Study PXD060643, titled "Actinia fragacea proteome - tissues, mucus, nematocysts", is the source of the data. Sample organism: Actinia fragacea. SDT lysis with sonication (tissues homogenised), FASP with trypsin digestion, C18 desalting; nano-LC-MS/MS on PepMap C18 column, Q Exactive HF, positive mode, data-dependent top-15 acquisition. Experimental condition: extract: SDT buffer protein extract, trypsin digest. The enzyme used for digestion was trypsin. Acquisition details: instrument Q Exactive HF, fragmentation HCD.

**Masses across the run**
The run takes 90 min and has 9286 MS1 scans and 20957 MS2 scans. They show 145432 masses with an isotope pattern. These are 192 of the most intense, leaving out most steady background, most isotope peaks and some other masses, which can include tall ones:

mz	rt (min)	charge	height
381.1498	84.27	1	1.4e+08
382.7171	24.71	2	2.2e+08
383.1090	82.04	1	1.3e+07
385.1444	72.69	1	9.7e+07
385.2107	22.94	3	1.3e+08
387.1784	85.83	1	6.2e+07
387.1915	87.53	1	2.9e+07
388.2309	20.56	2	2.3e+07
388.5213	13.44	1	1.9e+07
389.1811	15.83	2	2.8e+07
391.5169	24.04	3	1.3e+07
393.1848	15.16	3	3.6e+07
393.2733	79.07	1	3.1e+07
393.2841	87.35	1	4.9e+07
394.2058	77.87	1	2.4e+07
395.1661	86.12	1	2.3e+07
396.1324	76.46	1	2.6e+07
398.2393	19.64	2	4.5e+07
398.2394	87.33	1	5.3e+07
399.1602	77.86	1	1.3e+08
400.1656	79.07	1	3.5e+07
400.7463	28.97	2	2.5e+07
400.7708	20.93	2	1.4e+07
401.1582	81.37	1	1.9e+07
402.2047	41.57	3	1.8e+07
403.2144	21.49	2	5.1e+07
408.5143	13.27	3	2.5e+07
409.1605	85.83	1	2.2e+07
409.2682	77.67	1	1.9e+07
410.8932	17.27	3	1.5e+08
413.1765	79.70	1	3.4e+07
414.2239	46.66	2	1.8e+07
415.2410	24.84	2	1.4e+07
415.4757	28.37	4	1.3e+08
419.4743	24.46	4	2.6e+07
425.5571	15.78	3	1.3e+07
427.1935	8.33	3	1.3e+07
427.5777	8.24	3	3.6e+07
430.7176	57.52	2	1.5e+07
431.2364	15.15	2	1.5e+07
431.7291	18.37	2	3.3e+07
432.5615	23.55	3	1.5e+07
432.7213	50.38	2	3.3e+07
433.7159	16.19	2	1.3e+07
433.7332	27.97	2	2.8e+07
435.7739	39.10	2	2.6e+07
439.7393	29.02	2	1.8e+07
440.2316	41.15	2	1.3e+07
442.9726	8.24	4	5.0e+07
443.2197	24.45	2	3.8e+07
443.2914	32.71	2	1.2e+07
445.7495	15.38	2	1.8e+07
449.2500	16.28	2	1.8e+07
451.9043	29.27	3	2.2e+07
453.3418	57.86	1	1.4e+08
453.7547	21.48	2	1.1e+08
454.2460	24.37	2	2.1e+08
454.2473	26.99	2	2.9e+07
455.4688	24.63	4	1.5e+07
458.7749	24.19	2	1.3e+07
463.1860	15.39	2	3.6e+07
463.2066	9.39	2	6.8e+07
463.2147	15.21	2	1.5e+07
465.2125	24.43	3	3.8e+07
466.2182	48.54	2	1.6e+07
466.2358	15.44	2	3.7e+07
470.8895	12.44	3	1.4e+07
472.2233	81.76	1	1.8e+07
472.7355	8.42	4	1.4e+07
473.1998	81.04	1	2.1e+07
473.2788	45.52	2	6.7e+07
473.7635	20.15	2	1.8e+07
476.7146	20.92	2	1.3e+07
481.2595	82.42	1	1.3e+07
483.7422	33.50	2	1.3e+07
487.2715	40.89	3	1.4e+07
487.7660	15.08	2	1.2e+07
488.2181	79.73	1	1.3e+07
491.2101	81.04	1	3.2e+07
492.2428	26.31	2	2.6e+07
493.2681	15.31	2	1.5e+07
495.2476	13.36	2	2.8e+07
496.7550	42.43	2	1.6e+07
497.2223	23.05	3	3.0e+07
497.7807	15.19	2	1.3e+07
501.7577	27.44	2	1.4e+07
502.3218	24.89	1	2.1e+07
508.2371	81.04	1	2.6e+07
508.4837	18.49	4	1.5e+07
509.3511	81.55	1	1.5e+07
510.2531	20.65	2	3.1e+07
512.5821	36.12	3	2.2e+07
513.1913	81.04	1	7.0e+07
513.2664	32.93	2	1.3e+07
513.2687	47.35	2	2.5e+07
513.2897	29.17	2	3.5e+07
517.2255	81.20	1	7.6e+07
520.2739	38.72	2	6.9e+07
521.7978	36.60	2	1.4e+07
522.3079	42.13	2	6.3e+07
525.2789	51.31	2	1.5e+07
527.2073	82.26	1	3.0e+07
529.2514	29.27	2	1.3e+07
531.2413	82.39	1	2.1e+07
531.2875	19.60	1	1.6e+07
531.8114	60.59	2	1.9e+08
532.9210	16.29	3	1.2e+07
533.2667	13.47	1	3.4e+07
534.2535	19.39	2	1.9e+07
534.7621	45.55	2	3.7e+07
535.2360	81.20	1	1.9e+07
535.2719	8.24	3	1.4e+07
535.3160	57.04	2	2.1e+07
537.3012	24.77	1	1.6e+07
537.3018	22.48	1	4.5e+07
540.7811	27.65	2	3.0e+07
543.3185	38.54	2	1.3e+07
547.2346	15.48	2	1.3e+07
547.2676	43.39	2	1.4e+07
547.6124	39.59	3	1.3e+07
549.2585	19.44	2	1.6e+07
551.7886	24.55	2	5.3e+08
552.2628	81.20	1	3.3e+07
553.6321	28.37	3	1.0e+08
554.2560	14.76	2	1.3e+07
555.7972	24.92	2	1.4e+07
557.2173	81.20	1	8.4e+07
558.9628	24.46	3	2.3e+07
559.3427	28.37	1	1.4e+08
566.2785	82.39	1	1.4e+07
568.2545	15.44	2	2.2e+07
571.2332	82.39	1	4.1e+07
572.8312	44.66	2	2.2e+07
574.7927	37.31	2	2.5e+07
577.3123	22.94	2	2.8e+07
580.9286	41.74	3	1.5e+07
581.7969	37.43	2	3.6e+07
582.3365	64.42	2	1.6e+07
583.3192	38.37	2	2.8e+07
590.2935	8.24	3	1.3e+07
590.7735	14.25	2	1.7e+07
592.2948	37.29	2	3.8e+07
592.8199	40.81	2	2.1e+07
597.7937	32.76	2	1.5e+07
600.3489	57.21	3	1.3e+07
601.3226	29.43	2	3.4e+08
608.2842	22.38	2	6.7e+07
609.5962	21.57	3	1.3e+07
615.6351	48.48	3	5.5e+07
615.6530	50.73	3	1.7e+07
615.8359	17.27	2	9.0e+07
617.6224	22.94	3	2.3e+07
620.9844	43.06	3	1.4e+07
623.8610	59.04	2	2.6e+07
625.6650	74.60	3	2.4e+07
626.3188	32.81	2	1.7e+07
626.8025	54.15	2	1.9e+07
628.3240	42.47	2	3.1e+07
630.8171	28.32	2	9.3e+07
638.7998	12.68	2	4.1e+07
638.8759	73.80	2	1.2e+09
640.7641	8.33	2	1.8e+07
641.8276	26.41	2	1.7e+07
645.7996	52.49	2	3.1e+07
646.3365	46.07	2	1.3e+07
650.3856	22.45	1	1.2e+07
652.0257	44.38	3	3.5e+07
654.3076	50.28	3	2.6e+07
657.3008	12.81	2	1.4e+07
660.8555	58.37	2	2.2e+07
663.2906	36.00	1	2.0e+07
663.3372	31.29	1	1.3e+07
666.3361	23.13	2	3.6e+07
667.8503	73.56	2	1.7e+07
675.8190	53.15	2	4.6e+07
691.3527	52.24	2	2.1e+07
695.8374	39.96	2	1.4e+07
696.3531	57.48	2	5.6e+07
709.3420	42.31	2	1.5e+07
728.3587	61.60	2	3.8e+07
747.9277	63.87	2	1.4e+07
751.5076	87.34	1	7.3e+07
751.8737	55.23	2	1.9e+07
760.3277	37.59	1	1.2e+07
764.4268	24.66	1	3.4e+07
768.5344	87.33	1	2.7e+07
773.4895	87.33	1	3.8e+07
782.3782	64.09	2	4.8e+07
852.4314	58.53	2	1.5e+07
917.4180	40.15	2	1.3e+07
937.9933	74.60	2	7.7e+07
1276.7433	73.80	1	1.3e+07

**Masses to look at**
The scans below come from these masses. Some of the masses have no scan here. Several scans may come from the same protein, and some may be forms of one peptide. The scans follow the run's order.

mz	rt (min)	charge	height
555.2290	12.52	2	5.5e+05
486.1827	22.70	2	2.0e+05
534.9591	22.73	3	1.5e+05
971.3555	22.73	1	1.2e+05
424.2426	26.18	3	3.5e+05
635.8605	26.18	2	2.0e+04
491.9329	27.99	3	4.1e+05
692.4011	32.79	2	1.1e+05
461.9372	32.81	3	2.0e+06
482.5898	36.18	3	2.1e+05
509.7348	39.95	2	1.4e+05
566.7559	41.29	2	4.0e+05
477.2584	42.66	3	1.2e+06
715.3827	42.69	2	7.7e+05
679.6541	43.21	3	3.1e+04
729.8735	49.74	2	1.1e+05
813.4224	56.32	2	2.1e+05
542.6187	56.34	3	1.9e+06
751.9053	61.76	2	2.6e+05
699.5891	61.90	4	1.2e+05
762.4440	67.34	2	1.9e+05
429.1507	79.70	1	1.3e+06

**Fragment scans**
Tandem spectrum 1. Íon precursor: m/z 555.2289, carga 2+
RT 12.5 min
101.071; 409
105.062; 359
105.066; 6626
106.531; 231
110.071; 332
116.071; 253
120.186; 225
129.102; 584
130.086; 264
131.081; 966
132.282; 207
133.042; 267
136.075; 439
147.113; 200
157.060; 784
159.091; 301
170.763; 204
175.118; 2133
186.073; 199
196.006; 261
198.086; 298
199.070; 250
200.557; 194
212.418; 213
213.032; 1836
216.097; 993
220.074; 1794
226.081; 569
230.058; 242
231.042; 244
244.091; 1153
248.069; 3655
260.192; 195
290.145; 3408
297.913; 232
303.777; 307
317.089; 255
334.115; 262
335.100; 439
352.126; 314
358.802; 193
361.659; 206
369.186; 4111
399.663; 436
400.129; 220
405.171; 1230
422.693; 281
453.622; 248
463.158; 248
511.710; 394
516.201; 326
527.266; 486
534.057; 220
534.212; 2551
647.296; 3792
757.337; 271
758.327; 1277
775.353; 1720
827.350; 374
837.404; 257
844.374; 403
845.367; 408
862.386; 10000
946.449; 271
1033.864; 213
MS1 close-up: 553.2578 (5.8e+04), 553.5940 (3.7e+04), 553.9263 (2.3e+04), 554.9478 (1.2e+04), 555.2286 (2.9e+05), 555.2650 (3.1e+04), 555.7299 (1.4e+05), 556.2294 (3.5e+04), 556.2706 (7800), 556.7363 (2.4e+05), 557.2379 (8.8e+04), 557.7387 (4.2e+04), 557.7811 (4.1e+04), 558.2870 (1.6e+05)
Matches: {"SC[Carbamidomethyl]SQLEDDR": 0.99}
Peak labels:
101.071	immonium Q
133.042	immonium C(cam)
175.118	y1
198.086	int. SQ-H2O
216.097	int. SQ
220.074	a2
230.058	b2-H2O
248.069	b2
290.145	y2
317.089	b3-H2O
335.100	b3
405.171	y3
422.693	y7-H2O 2+
463.158	b4
511.710	y8 2+
516.201	y4-H2O
534.212	y4
647.296	y5
757.337	y6-H2O
758.327	y6-NH3
775.353	y6
844.374	y7-H2O
862.386	y7

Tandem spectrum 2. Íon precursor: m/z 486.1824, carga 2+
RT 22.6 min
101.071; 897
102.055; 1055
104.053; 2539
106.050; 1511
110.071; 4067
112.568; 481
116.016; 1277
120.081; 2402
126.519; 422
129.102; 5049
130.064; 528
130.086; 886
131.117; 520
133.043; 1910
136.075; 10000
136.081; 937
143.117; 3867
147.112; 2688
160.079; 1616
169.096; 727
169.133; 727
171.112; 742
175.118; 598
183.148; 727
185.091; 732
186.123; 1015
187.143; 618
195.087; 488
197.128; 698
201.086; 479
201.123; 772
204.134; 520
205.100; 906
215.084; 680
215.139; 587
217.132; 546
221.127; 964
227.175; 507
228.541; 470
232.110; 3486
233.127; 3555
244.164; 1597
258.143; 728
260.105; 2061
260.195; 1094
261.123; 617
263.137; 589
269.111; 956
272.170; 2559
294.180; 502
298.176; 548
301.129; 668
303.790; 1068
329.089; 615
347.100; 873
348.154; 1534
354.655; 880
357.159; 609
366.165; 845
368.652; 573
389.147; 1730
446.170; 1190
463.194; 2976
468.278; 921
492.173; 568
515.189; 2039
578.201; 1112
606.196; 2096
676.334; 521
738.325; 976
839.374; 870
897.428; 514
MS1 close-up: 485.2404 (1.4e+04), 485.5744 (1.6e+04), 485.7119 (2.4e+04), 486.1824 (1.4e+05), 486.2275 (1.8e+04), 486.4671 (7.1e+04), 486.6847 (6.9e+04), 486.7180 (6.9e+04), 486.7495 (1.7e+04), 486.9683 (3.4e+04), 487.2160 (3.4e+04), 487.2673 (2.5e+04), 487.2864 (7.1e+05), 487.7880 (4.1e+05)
Matches: {"C[Carbamidomethyl]VEGC[Carbamidomethyl]PYS": 0.98}
Peak labels:
102.055	immonium E
106.050	y1
133.043	a1
136.075	immonium Y
232.110	a2
260.105	b2
269.111	y2
329.089	int. EGC[Carbamidomethyl]-H2O
347.100	int. EGC[Carbamidomethyl]
348.154	y3-H2O
366.165	y3
389.147	b3
446.170	b4
578.201	a5
606.196	b5

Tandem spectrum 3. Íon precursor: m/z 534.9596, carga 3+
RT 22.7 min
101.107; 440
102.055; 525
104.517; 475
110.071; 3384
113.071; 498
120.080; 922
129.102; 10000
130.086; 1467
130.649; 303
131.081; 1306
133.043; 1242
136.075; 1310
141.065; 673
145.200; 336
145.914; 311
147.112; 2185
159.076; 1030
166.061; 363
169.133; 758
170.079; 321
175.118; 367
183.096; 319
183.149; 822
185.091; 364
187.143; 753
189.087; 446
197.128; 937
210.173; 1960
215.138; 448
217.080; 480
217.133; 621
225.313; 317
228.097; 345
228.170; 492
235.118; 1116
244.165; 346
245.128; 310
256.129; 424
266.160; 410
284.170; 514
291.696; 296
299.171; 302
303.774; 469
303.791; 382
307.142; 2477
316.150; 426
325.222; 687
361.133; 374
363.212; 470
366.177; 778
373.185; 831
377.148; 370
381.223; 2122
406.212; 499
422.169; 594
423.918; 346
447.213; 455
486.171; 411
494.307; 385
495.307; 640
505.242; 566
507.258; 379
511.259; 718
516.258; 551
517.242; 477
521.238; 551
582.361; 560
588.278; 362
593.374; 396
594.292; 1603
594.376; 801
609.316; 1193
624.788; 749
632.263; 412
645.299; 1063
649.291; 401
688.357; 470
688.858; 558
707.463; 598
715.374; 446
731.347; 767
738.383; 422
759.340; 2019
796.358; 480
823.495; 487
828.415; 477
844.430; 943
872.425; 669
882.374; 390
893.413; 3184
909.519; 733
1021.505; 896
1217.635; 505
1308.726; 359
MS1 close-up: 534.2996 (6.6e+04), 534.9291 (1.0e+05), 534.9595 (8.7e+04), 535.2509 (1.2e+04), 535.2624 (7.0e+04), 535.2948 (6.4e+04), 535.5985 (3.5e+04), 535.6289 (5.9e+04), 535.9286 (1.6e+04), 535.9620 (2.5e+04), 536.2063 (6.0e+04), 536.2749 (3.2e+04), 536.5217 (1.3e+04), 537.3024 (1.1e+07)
Matches: {"KVSAPVKPFQVN[Deamidated]C[Carbamidomethyl]K": 0.99}
Peak labels:
101.107	a1
120.080	immonium F
129.102	y1-H2O
130.086	y1-NH3
133.043	immonium C(cam)
147.112	y1
228.170	b2
256.129	int. SAP
307.142	y2
325.222	int. PVK
373.185	int. PFQ
422.169	y3
447.213	y7 2+
511.259	y8 2+
521.238	y4
582.361	b6
609.316	y10 2+
632.263	y5-NH3
649.291	y5
688.357	y12 2+
688.858	y12 2+ isotope
796.358	y6
893.413	y7
1021.505	y8
1217.635	y10

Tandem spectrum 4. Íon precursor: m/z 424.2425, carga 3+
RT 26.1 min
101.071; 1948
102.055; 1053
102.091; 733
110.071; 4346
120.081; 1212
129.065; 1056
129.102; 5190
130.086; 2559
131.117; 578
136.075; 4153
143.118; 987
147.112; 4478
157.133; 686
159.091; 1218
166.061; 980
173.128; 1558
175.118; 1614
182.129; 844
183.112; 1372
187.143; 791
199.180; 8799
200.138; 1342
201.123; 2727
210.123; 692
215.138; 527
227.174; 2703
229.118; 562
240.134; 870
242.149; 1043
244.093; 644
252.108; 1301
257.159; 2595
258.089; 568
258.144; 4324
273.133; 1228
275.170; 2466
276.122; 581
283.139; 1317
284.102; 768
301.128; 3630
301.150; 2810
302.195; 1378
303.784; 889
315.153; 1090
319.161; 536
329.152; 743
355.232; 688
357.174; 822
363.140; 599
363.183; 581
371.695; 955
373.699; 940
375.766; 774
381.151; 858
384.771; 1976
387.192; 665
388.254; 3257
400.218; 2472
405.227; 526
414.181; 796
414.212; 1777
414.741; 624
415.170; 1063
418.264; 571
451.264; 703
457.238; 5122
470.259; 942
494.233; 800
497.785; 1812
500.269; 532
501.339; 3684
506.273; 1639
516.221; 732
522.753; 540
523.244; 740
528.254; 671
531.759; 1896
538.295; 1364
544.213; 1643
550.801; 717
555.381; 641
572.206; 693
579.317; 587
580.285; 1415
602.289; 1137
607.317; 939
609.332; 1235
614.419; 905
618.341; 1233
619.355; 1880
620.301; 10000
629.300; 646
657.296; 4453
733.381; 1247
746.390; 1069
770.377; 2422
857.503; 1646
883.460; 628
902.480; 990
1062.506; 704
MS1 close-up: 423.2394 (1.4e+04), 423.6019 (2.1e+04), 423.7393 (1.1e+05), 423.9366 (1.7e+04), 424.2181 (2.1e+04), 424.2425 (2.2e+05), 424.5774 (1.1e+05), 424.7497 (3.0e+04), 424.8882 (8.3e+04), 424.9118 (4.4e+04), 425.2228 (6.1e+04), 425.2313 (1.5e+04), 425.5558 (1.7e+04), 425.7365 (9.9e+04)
Matches: {"IYHNEILIQK": 0.99}
Peak labels:
101.071	immonium Q
102.055	immonium E
110.071	immonium H
129.102	y1-H2O
130.086	y1-NH3
136.075	immonium Y
147.112	y1
257.159	y2-H2O
258.144	y2-NH3
275.170	y2
329.152	b5 2+
355.232	int. LIQ
357.174	int. NEI
363.140	int. HNE-H2O
381.151	int. HNE
388.254	y3
414.212	b3
415.170	int. YHN
470.259	int. NEIL
494.233	int. HNEI
497.785	y8 2+
501.339	y4
528.254	b4
544.213	int. YHNE
579.317	y9 2+
614.419	y5
629.300	a5
657.296	b5
770.377	b6
857.503	y7
883.460	b7

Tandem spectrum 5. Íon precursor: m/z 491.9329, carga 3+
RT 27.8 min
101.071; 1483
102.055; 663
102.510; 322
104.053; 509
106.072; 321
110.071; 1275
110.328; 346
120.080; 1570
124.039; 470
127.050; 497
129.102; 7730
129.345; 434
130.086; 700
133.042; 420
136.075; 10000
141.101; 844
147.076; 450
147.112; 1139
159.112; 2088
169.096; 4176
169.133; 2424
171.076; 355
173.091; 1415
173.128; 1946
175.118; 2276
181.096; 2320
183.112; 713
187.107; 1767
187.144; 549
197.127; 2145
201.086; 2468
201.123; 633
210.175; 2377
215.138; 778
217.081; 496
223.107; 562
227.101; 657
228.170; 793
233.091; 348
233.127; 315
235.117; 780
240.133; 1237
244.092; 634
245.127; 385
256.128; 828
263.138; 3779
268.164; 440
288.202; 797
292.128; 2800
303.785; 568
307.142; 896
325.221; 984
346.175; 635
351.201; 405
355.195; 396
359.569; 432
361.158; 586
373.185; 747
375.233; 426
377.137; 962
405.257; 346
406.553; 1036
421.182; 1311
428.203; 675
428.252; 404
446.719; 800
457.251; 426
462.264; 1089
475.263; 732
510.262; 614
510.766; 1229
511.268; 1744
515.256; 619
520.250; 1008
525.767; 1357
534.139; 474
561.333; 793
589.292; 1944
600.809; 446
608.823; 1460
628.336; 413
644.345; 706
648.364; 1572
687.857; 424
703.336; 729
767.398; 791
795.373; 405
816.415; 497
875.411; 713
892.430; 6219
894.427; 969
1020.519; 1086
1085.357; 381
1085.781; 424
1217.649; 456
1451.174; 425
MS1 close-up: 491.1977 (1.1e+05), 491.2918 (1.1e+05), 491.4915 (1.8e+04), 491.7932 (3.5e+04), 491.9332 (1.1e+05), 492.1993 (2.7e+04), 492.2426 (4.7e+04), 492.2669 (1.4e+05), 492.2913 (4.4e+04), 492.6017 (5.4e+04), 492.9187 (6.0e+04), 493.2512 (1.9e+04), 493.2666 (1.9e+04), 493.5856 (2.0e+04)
Compared with scan 3, the neutral mass is about 129.08 Da lighter. Shared peaks include scan 3's y1 and y2. Moved by the same mass, divided by the ion's charge: that scan's y8 to 892.430 (y7 here), y8 2+ to 446.719 (y7 2+ here).
Matches: {"VSAPVKPFQVNC[Carbamidomethyl]K": 0.99}
Peak labels:
101.071	immonium Q
120.080	immonium F
129.102	y1-H2O
130.086	y1-NH3
133.042	immonium C(cam)
147.112	y1
159.112	a2
169.096	b2-H2O
187.107	b2
240.133	b3-H2O
256.128	int. SAP
268.164	int. APV
307.142	y2
325.221	int. PVK
355.195	b4
373.185	int. PFQ
421.182	y3
446.719	y7 2+
510.766	y8 2+
520.250	y4
608.823	y10 2+
644.345	y11 2+
687.857	y12 2+
795.373	y6
875.411	y7-NH3
892.430	y7
1020.519	y8

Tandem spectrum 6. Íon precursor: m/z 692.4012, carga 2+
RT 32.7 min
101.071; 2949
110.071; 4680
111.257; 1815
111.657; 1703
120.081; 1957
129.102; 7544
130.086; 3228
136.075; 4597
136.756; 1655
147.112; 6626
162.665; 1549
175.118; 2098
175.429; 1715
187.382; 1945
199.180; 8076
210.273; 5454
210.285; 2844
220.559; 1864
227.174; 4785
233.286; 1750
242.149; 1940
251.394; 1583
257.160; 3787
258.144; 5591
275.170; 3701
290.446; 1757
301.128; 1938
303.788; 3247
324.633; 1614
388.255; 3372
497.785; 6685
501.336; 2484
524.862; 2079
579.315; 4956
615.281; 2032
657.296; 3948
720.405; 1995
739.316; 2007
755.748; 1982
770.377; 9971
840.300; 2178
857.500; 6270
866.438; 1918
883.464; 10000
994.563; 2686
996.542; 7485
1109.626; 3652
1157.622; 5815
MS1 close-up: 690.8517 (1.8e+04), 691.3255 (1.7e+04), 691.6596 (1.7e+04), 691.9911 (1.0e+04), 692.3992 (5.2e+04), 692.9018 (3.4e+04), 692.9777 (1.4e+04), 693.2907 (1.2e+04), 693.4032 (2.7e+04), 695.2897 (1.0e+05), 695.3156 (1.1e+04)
Against scan 4, the neutral mass is about 113.08 Da heavier. Recurring here: scan 4's y1, y2, y3, y4, y7, y8 2+ and y9 2+. Shifted by that mass: scan 4's b5 to 770.377 (b6 here), b6 to 883.464 (b7 here), b7 to 996.542 (b8 here).
Matches: {"IIYHNEILIQK": 0.99}
Peak labels:
101.071	immonium Q
110.071	immonium H
129.102	y1-H2O
130.086	y1-NH3
136.075	immonium Y
147.112	y1
199.180	a2
227.174	b2
242.149	int. IQ
257.160	y2-H2O
258.144	y2-NH3
275.170	y2
301.128	int. YH
388.255	y3
497.785	y8 2+
501.336	y4
579.315	y9 2+
770.377	b6
857.500	y7
866.438	b7-NH3
883.464	b7
994.563	y8
996.542	b8
1109.626	b9
1157.622	y9

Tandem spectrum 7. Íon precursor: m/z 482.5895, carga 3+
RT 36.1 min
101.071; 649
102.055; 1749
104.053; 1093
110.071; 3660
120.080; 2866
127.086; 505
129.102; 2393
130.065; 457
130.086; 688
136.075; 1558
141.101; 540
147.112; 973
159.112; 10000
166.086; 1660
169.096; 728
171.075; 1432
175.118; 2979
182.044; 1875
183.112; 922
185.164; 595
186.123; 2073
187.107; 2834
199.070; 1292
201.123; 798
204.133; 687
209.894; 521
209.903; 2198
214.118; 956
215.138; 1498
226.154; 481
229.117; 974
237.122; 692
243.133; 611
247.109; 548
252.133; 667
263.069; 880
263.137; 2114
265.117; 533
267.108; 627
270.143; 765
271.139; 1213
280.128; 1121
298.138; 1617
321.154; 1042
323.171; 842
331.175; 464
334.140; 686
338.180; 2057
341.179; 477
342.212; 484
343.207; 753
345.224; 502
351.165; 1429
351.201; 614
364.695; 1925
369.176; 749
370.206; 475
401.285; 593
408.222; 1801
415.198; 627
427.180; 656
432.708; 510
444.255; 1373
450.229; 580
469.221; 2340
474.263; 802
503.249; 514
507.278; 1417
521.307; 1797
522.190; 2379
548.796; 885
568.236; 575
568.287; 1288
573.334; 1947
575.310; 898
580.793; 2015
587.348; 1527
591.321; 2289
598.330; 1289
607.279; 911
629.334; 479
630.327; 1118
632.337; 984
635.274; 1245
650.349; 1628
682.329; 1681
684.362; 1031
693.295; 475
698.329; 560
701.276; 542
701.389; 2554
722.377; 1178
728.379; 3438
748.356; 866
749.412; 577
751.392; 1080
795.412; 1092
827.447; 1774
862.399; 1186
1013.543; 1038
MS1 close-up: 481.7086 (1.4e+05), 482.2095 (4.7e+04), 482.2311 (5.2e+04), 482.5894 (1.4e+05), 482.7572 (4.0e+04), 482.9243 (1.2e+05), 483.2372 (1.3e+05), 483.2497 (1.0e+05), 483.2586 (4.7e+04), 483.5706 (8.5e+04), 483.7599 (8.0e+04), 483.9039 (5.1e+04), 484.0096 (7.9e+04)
Matches: {"SVVM[Oxidation]SVVHFTPAR": 0.99}
Peak labels:
104.053	immonium M
110.071	immonium H
120.080	immonium F
159.112	a2
169.096	b2-H2O
175.118	y1
187.107	b2
214.118	y4-NH3 2+
252.133	int. TPA-H2O
270.143	int. TPA
334.140	int. VM[Oxidation]S
343.207	y3
364.695	y6 2+
415.198	b4-H2O
444.255	y4
507.278	y9 2+
548.796	y10-CH4SO 2+
580.793	y10 2+
591.321	y5
598.330	y11-CH4SO 2+
630.327	y11 2+
728.379	y6
827.447	y7
1013.543	y9
Probable co-eluting peptide: ESGEHIINVMYR (3+, m/z 483.24): y2 338.180, y3 469.221, y4 568.287, y5 682.329, y6 795.412

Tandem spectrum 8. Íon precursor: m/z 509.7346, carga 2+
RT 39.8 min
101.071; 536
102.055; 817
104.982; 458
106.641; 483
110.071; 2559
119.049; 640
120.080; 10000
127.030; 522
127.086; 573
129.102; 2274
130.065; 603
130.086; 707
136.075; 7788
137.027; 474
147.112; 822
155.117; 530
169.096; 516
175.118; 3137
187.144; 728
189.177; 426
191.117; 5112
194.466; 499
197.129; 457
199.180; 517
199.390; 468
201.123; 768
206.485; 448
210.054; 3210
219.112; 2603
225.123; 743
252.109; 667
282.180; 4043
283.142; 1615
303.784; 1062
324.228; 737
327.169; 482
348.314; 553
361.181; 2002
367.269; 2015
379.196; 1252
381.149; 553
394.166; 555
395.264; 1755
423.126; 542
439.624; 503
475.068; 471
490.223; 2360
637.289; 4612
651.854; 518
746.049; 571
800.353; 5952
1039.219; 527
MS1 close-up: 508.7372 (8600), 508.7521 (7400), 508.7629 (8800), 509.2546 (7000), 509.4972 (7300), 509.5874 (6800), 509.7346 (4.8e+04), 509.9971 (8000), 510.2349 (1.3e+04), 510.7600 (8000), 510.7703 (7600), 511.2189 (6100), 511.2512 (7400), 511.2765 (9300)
Matches: {"AFYFEADR": 0.99}
Peak labels:
102.055	immonium E
120.080	immonium F
136.075	immonium Y
175.118	y1
191.117	a2
219.112	b2
361.181	y3
490.223	y4
637.289	y5
800.353	y6

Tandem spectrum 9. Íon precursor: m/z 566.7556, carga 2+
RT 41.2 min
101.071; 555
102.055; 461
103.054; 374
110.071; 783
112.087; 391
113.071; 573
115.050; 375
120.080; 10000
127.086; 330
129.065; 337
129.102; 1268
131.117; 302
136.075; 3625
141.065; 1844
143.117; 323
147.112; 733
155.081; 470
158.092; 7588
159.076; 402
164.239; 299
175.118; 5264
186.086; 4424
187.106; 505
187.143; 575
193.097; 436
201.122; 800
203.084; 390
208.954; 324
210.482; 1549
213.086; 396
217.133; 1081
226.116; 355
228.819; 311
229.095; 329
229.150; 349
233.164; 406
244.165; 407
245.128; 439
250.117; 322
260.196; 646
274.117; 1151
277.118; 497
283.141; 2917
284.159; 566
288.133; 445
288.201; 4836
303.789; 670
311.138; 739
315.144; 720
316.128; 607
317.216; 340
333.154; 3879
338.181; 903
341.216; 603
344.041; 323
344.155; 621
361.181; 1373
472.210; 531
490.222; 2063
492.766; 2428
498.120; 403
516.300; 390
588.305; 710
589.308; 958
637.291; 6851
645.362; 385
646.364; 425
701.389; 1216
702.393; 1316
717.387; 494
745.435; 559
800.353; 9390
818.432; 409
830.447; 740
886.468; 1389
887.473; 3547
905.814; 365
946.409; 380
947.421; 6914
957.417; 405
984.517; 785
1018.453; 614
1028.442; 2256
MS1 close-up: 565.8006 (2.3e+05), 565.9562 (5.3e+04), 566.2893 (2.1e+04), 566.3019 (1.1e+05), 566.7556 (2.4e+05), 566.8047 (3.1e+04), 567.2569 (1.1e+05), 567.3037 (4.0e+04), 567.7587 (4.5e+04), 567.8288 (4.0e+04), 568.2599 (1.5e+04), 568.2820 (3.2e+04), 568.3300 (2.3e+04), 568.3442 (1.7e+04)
Compared with scan 8, the neutral mass is about 114.04 Da heavier. The peaks in common include that scan's y1, y3, y4, y5 and y6. Moved by the same mass: that scan's b2 to 333.154 (b3 here).
Matches: {"NAFYFEADR": 0.99}
Peak labels:
102.055	immonium E
112.087	immonium R-NH3
120.080	immonium F
136.075	immonium Y
158.092	a2
175.118	y1
186.086	b2
277.118	int. FE
283.141	int. FY-CO
311.138	int. FY
315.144	b3-H2O
316.128	b3-NH3
333.154	b3
344.155	y3-NH3
361.181	y3
472.210	y4-H2O
490.222	y4
637.291	y5
800.353	y6
947.421	y7
1018.453	y8

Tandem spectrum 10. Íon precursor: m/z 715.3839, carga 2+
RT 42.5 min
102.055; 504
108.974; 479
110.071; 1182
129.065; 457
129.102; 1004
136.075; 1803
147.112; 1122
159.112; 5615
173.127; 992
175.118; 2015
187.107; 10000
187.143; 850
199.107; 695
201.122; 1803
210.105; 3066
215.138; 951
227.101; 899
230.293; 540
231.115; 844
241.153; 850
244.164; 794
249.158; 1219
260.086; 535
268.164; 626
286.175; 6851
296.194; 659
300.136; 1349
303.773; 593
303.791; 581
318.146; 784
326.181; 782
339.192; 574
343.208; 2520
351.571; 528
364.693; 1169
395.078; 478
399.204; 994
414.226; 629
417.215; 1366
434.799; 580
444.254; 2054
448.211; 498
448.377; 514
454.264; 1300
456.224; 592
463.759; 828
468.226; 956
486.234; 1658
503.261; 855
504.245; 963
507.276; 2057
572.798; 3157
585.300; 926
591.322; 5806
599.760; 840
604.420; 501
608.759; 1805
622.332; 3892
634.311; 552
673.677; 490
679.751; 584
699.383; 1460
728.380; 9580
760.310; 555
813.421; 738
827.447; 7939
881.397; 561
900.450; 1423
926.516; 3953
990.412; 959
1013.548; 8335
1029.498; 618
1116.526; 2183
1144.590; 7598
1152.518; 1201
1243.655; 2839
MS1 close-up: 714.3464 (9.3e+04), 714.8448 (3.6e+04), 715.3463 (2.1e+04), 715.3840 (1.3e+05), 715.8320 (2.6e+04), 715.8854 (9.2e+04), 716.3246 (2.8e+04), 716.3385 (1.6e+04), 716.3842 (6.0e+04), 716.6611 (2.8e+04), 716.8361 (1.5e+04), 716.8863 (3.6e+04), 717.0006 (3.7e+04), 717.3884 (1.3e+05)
Compared with scan 7, the neutral mass is about 15.99 Da lighter. Shared peaks include scan 7's y3, y4, y5, y6, y6 2+, y7, y9 and y9 2+. Moved by the same mass, divided by the ion's charge: scan 7's y10 2+ to 572.798, y11 2+ to 622.332.
Matches: {"SVVMSVVHFTPAR": 0.99}
Peak labels:
110.071	immonium H
159.112	a2
175.118	y1
187.107	b2
199.107	int. TP
231.115	int. VM
268.164	b3-H2O
286.175	b3
300.136	int. VMS-H2O
318.146	int. VMS
326.181	y3-NH3
343.208	y3
364.693	y6 2+
399.204	b4-H2O
414.226	y7 2+
417.215	b4
444.254	y4
463.759	y8 2+
486.234	b5-H2O
504.245	b5
507.276	y9 2+
572.798	y10 2+
585.300	b6-H2O
591.322	y5
622.332	y11 2+
728.380	y6
827.447	y7
926.516	y8
1013.548	y9
1144.590	y10
1243.655	y11

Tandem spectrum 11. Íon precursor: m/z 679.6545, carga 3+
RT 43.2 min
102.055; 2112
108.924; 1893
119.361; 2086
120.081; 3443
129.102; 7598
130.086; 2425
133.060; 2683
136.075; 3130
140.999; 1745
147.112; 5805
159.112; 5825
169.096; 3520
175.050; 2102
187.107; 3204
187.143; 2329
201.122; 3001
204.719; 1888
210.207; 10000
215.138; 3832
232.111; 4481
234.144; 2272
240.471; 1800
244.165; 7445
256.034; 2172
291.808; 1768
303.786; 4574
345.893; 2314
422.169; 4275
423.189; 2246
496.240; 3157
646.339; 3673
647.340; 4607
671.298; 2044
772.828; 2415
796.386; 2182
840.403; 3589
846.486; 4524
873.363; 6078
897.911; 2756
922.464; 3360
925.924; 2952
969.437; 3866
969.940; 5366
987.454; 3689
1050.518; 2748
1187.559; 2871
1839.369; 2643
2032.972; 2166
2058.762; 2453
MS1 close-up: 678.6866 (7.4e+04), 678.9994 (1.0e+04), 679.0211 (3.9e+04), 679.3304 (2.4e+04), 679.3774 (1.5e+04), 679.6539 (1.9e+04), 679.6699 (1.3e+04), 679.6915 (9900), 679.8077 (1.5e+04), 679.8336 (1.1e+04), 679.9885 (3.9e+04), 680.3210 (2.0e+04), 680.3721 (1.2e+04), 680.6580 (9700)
Matches: {"VSGDSGYIAHQEFPDSLSK": 0.99}
Peak labels:
102.055	immonium E
120.081	immonium F
129.102	y1-H2O
130.086	y1-NH3
136.075	immonium Y
147.112	y1
159.112	a2
169.096	b2-H2O
187.107	b2
234.144	y2
646.339	y6
796.386	y14 2+
922.464	y8
925.924	y17 2+
969.437	y18 2+
969.940	y18 2+ isotope
987.454	b10
1050.518	y9
1187.559	y10

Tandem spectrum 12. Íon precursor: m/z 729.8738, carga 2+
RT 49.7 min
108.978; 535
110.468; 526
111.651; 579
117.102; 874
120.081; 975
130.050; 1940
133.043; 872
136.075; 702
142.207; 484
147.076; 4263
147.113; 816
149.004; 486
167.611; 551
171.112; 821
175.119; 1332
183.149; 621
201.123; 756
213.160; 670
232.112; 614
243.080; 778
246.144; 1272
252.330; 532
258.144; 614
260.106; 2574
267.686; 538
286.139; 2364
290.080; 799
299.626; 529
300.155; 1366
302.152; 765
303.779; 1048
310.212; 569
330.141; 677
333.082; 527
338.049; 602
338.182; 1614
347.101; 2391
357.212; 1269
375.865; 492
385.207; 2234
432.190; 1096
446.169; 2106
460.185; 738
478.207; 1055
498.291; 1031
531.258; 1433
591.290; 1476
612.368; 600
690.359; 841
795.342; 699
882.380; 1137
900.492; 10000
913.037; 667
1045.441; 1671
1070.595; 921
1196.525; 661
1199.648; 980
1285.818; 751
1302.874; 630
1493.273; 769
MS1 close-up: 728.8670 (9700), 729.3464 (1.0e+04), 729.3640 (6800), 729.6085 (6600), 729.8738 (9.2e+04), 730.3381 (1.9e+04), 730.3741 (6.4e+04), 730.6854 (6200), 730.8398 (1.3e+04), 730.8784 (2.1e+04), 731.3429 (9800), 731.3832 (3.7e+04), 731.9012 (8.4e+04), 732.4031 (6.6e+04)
Matches: {"VC[Carbamidomethyl]EGIPIVLC[Carbamidomethyl]GNK": 0.99}
Peak labels:
133.043	immonium C(cam)
147.113	y1
232.112	a2
260.106	b2
300.155	int. EGI
310.212	int. PIV
347.101	int. C[Carbamidomethyl]EG
446.169	b4
460.185	int. C[Carbamidomethyl]EGI
478.207	y4
591.290	y5
690.359	y6
900.492	y8
1070.595	y10
1199.648	y11

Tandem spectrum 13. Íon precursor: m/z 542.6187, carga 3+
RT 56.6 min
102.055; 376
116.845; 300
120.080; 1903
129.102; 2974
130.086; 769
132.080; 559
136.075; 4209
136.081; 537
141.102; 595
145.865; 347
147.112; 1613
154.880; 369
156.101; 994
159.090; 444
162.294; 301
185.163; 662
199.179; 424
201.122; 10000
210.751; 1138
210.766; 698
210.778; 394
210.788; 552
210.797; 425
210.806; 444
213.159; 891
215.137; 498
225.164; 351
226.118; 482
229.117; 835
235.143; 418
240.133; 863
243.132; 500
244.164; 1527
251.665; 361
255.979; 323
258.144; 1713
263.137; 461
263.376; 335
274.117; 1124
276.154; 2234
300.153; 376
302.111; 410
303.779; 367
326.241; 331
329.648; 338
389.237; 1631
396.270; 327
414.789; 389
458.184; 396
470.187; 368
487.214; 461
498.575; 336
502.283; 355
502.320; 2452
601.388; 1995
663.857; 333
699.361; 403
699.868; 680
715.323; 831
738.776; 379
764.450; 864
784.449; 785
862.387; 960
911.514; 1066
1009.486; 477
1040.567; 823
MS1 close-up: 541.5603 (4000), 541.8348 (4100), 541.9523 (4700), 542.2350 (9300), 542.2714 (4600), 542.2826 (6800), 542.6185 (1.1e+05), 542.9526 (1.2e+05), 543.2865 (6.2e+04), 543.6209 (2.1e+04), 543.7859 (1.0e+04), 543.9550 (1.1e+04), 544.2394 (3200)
Matches: {"DINDKEFYVIIEK": 0.99}
Peak labels:
102.055	immonium E
120.080	immonium F
129.102	y1-H2O
130.086	y1-NH3
136.075	immonium Y
147.112	y1
185.163	int. VI-CO
201.122	a2
213.159	int. VI
215.137	int. IE-CO
229.117	b2
235.143	int. YV-CO
243.132	int. IE
251.665	y4 2+
258.144	y2-H2O
263.137	int. YV
276.154	y2
326.241	int. VII
389.237	y3
458.184	b4
487.214	int. NDKE
502.320	y4
601.388	y5
699.361	y11 2+
699.868	y11 2+ isotope
715.323	b6
764.450	y6
862.387	b7
911.514	y7
1040.567	y8

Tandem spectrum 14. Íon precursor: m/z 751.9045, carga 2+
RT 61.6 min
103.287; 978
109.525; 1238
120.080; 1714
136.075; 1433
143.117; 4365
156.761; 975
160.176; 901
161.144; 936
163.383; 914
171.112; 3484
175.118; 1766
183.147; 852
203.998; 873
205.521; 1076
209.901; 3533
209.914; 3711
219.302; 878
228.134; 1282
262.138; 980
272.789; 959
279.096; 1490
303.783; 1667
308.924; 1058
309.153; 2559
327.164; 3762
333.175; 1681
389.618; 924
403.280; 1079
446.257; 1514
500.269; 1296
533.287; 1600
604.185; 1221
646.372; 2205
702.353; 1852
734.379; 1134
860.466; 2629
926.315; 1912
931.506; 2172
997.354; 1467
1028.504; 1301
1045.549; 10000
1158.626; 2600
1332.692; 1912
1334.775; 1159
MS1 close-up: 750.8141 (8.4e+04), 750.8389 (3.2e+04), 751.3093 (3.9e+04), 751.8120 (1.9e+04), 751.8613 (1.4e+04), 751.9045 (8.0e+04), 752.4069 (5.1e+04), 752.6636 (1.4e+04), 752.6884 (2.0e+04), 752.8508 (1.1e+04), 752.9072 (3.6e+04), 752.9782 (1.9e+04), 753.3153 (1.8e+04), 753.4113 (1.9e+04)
Matches: {"GLSSINADVLSLADK": 0.99}
Peak labels:
143.117	a2
171.112	b2
228.134	int. IN
262.138	y2
327.164	b4-H2O
333.175	y3
446.257	y4
533.287	y5
646.372	y6
860.466	y8
931.506	y9
1045.549	y10
1158.626	y11
1332.692	y13

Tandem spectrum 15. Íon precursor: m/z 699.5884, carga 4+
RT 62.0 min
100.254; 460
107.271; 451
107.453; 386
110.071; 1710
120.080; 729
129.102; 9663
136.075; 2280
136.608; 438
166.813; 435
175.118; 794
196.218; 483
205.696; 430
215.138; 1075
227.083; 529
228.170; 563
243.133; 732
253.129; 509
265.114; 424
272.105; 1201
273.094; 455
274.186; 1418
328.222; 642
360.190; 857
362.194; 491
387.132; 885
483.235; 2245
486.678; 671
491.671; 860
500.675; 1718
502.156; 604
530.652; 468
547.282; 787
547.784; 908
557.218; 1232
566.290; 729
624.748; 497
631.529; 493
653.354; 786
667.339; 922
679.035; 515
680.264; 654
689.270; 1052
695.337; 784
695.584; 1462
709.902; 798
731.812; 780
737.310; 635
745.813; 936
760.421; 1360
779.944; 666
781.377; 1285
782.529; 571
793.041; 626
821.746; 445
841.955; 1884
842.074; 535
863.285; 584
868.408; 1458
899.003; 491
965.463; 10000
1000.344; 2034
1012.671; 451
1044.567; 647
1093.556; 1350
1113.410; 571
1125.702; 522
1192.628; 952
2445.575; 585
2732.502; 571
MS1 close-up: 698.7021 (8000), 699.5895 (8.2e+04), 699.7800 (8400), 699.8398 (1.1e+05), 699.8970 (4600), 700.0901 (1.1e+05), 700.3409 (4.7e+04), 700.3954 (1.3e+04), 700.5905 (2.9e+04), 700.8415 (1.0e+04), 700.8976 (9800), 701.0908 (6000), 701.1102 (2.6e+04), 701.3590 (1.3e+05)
Matches: {"C[Pyro-carbamidomethyl]KDDEMTHLYTLIVKPSNTYEVR": 0.75}
Peak labels:
110.071	immonium H
136.075	immonium Y
175.118	y1
215.138	int. TL
228.170	int. VK
265.114	int. YT
272.105	b2
274.186	y2
328.222	int. TLI
387.132	b3
483.235	y8 2+
491.671	b8-H2O 2+
500.675	b8 2+
502.156	b4
547.282	y9 2+
547.784	y9 2+ isotope
557.218	b9 2+
566.290	y4
653.354	y11 2+
667.339	y5
680.264	b11-H2O 2+
689.270	b11 2+
695.337	prec-NH3 4+
695.584	prec-NH3 4+ isotope
709.902	y12 2+
745.813	b12 2+
760.421	y13 2+
781.377	y6
841.955	y14 2+
842.074	y21 3+
863.285	b7
868.408	y7
965.463	y8
1000.344	b8
1093.556	y9
1192.628	y10

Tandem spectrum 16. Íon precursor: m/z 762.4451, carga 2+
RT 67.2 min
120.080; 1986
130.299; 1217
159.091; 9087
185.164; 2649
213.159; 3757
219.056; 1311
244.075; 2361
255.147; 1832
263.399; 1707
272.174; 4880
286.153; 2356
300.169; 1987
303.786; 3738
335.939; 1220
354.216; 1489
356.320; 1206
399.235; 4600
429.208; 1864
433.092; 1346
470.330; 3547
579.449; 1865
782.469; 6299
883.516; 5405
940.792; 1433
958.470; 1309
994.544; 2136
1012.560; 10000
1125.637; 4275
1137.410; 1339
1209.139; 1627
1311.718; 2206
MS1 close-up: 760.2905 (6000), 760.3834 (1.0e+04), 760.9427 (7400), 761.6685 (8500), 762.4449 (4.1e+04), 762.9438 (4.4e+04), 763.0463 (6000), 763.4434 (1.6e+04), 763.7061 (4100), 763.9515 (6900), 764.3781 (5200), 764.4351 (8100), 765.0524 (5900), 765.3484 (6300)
Matches: {"IVWIETPTNPLLK": 0.99}
Peak labels:
159.091	immonium W
185.164	a2
213.159	b2
272.174	int. WI-CO
286.153	int. VW
300.169	int. WI
399.235	b3
429.208	int. WIE
470.330	y4
782.469	y7
883.516	y8
994.544	y9-H2O
1012.560	y9
1125.637	y10
1311.718	y11

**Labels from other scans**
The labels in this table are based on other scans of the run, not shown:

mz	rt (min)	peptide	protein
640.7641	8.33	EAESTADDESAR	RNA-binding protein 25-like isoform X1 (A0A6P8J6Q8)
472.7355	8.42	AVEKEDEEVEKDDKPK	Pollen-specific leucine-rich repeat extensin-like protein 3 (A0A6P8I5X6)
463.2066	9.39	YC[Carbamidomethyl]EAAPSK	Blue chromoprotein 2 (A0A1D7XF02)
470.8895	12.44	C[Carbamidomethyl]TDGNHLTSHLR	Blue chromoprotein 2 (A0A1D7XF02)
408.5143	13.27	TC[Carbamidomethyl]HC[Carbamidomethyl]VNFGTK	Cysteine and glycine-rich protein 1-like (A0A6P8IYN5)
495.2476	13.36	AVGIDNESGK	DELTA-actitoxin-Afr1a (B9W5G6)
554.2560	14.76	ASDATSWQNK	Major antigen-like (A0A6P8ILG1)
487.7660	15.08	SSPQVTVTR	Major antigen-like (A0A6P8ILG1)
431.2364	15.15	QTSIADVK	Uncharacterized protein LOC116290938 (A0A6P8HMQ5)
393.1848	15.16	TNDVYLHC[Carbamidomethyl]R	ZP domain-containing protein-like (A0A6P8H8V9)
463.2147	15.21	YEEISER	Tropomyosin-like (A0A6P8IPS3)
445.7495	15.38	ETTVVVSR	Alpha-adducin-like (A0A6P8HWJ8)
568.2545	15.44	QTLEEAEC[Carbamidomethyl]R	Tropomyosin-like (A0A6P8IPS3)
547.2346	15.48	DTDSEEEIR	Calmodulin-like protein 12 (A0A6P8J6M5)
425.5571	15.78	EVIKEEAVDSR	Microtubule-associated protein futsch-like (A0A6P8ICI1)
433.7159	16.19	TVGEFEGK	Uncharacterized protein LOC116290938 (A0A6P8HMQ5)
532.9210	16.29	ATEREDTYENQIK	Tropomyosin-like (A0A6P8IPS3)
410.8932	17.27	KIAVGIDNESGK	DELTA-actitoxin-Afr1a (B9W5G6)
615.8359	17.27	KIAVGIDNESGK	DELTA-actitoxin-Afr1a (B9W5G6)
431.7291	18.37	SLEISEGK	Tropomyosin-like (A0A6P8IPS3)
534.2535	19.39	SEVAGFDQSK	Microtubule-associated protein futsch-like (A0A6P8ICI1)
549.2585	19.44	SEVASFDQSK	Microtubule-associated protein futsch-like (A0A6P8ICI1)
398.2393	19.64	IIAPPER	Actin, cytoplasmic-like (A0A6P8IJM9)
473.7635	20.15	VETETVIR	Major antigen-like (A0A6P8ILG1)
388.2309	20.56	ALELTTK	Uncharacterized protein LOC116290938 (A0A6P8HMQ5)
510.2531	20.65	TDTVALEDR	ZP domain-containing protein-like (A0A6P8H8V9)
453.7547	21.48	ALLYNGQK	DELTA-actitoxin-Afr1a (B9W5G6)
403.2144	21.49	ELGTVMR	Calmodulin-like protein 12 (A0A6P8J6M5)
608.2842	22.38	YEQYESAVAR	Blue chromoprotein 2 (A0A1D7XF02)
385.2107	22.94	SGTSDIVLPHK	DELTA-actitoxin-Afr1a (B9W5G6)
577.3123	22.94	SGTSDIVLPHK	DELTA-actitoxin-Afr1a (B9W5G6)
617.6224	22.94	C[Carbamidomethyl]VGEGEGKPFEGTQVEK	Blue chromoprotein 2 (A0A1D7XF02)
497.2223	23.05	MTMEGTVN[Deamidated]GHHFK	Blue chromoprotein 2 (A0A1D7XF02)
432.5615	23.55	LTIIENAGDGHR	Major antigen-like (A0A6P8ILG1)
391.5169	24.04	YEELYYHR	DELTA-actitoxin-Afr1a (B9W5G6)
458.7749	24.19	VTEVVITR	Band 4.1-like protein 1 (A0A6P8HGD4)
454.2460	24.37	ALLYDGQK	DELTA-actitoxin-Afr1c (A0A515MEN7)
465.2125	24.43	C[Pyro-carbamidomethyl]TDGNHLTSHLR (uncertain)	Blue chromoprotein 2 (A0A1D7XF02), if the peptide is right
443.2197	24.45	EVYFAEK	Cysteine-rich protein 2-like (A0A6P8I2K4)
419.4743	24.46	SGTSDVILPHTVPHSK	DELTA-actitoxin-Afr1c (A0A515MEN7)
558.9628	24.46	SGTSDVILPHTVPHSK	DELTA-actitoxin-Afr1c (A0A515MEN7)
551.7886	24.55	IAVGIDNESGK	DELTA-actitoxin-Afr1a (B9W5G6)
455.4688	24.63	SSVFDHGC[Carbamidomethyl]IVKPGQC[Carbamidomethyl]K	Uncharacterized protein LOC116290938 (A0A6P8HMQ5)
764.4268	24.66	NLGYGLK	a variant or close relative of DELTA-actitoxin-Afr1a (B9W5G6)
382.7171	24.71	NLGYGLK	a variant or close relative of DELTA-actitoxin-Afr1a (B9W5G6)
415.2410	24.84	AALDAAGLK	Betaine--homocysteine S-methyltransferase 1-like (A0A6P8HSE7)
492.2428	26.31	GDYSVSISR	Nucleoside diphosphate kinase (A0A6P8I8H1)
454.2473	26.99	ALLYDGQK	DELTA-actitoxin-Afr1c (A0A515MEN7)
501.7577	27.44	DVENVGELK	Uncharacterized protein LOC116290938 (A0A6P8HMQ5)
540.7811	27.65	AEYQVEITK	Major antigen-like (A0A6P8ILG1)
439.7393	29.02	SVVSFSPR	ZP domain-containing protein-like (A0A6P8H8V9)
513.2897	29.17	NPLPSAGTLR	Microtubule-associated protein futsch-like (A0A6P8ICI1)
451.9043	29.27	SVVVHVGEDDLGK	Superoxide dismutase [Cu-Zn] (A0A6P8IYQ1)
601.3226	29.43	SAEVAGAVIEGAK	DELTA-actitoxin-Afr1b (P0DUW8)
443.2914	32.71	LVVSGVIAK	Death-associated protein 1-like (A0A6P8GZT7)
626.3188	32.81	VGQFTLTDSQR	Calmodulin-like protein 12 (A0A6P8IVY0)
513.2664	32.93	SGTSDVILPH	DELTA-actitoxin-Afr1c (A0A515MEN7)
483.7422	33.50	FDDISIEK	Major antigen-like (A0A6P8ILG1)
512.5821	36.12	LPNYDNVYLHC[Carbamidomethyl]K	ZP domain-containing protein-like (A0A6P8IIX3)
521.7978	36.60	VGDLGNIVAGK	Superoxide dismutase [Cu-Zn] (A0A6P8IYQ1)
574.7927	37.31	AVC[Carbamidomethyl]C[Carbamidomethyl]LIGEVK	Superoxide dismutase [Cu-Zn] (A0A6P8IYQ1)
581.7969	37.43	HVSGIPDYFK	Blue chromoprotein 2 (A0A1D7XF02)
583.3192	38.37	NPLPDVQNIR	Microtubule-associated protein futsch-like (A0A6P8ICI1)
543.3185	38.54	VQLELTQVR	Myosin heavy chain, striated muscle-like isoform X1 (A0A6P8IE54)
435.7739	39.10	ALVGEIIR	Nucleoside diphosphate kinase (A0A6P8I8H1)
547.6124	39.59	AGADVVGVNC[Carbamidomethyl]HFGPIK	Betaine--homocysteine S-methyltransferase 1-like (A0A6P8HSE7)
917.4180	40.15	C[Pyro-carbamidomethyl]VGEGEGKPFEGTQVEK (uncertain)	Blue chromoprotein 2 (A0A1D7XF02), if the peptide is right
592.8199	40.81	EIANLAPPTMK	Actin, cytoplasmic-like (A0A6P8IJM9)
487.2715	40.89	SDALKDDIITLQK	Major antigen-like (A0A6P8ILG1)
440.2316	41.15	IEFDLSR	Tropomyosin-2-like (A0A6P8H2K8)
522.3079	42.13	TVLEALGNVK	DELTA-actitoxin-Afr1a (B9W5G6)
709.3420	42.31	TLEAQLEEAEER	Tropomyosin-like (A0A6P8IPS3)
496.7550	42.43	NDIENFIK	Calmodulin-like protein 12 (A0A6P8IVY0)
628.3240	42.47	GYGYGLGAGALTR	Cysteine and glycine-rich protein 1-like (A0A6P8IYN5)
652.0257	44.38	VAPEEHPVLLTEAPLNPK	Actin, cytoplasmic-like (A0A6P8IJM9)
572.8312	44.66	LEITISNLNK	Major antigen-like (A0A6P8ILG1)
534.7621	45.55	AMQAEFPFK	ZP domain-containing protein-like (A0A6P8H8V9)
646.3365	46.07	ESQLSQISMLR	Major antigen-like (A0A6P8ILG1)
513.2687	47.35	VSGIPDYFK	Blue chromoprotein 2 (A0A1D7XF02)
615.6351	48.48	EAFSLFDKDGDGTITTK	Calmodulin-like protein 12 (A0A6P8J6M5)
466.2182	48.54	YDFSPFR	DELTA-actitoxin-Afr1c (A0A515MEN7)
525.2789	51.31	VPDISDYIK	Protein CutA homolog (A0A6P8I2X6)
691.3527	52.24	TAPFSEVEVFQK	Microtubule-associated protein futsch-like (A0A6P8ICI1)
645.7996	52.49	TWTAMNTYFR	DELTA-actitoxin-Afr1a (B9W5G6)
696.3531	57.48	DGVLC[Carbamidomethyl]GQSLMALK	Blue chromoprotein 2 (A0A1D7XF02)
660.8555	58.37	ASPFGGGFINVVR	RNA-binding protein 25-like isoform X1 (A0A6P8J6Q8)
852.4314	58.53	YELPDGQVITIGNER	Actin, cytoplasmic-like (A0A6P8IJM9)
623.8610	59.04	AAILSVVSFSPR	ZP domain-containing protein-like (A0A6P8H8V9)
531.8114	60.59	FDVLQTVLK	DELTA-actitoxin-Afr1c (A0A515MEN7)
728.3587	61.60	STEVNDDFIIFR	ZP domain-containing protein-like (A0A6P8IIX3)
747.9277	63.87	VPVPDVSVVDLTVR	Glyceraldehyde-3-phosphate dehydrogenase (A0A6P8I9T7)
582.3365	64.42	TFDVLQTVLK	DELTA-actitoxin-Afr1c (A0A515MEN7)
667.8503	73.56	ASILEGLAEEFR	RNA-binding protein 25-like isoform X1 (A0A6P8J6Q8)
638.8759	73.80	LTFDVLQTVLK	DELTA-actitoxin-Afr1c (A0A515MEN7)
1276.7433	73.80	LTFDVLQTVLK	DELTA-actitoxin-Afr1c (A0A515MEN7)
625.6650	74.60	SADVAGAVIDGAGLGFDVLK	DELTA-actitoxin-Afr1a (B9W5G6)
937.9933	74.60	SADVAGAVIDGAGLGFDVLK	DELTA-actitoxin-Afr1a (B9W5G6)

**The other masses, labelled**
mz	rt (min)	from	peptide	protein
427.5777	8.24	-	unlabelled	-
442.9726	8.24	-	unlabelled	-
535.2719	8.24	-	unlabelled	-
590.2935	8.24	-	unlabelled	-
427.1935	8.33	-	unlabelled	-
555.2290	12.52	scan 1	SC[Carbamidomethyl]SQLEDDR	ZP domain-containing protein-like isoform X1 (A0A6P8IIX6)
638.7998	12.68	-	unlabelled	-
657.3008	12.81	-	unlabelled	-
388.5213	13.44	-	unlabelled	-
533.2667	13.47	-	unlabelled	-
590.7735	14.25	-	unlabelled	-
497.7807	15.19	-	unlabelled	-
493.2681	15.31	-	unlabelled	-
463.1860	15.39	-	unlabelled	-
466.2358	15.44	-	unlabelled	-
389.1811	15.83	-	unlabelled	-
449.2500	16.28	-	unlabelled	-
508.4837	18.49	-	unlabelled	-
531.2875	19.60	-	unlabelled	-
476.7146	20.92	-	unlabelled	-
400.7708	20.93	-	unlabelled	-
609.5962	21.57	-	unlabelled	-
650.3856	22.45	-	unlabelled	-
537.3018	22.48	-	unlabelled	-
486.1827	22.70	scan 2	C[Carbamidomethyl]VEGC[Carbamidomethyl]PYS	ZP domain-containing protein-like isoform X1 (A0A6P8IIX6)
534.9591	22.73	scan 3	KVSAPVKPFQVN[Deamidated]C[Carbamidomethyl]K	ZP domain-containing protein-like isoform X1 (A0A6P8IIX6)
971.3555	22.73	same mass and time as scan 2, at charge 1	C[Carbamidomethyl]VEGC[Carbamidomethyl]PYS	ZP domain-containing protein-like isoform X1 (A0A6P8IIX6)
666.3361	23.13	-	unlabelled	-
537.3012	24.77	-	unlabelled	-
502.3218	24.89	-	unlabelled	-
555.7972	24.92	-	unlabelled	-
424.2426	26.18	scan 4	IYHNEILIQK	ZP domain-containing protein-like isoform X1 (A0A6P8IIX6)
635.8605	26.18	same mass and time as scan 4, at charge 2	IYHNEILIQK	ZP domain-containing protein-like isoform X1 (A0A6P8IIX6)
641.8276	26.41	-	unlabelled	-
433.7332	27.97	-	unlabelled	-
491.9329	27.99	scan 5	VSAPVKPFQVNC[Carbamidomethyl]K	ZP domain-containing protein-like isoform X1 (A0A6P8IIX6)
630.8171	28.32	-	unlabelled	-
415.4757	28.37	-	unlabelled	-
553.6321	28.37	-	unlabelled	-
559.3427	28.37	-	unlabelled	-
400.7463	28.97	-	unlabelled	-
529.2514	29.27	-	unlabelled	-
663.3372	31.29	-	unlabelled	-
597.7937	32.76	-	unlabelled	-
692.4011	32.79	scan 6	IIYHNEILIQK	ZP domain-containing protein-like isoform X1 (A0A6P8IIX6)
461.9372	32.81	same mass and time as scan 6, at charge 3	IIYHNEILIQK	ZP domain-containing protein-like isoform X1 (A0A6P8IIX6)
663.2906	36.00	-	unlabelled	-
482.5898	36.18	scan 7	SVVM[Oxidation]SVVHFTPAR	ZP domain-containing protein-like isoform X1 (A0A6P8IIX6)
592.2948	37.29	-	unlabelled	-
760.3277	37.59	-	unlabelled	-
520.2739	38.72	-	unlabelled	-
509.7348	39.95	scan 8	AFYFEADR	ZP domain-containing protein-like isoform X1 (A0A6P8IIX6)
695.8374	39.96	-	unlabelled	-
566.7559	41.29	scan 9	NAFYFEADR	ZP domain-containing protein-like isoform X1 (A0A6P8IIX6)
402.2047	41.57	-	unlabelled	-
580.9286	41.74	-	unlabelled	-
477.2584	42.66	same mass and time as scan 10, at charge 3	SVVMSVVHFTPAR	ZP domain-containing protein-like isoform X1 (A0A6P8IIX6)
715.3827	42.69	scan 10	SVVMSVVHFTPAR	ZP domain-containing protein-like isoform X1 (A0A6P8IIX6)
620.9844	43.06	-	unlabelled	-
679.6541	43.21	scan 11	VSGDSGYIAHQEFPDSLSK	ZP domain-containing protein-like isoform X1 (A0A6P8IIX6)
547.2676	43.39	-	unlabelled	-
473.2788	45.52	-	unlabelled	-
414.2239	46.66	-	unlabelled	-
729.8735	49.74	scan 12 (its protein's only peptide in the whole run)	VC[Carbamidomethyl]EGIPIVLC[Carbamidomethyl]GNK	GTP-binding nuclear protein (A0A6P8HA70) (rests on one peptide)
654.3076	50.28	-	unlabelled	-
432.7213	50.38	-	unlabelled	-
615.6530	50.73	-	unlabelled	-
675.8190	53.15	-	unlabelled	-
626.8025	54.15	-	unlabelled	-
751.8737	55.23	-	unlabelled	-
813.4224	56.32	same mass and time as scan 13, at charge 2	DINDKEFYVIIEK	ZP domain-containing protein-like isoform X1 (A0A6P8IIX6)
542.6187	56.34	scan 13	DINDKEFYVIIEK	ZP domain-containing protein-like isoform X1 (A0A6P8IIX6)
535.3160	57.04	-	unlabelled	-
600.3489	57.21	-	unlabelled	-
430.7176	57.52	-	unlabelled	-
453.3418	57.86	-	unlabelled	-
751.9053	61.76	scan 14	GLSSINADVLSLADK	Acetyltransferase component of pyruvate dehydrogenase complex (A0A6P8I1U6)
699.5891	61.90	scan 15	C[Pyro-carbamidomethyl]KDDEMTHLYTLIVKPSNTYEVR (uncertain)	Calreticulin (A0A6P8J0L6), if the peptide is right
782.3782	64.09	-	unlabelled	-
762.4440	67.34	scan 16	IVWIETPTNPLLK	cystathionine gamma-lyase (A0A6P8HG42)
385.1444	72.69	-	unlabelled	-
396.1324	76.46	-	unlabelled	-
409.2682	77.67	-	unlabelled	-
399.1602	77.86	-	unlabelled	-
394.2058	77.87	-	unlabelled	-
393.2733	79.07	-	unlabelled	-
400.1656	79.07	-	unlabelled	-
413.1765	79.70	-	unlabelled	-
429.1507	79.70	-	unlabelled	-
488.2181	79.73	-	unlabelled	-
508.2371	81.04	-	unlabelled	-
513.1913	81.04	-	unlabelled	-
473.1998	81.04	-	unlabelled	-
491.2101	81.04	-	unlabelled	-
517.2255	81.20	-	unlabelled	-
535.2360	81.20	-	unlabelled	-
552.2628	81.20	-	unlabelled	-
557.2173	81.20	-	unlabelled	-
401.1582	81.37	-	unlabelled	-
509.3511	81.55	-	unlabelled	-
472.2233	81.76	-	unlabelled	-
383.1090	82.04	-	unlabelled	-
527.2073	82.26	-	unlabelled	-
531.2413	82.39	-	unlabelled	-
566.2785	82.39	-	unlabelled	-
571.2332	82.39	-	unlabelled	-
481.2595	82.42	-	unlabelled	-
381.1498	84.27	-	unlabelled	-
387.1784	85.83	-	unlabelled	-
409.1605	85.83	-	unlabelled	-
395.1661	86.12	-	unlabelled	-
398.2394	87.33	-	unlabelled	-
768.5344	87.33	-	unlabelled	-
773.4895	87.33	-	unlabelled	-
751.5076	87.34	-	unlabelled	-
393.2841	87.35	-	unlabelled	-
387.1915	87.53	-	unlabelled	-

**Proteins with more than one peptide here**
- Scans 1, 2, 3, 4, 5, 6, 7, 8, 9, 10, 11 and 13: 11 peptides of ZP domain-containing protein-like isoform X1 (LOC116301747, A0A6P8IIX6, Actinia tenebrosa). These scans cover residues 162-180, 281-289, 318-331, 391-401, 429-441, 510-522, 545-553 and 575-582 of its 666 residues.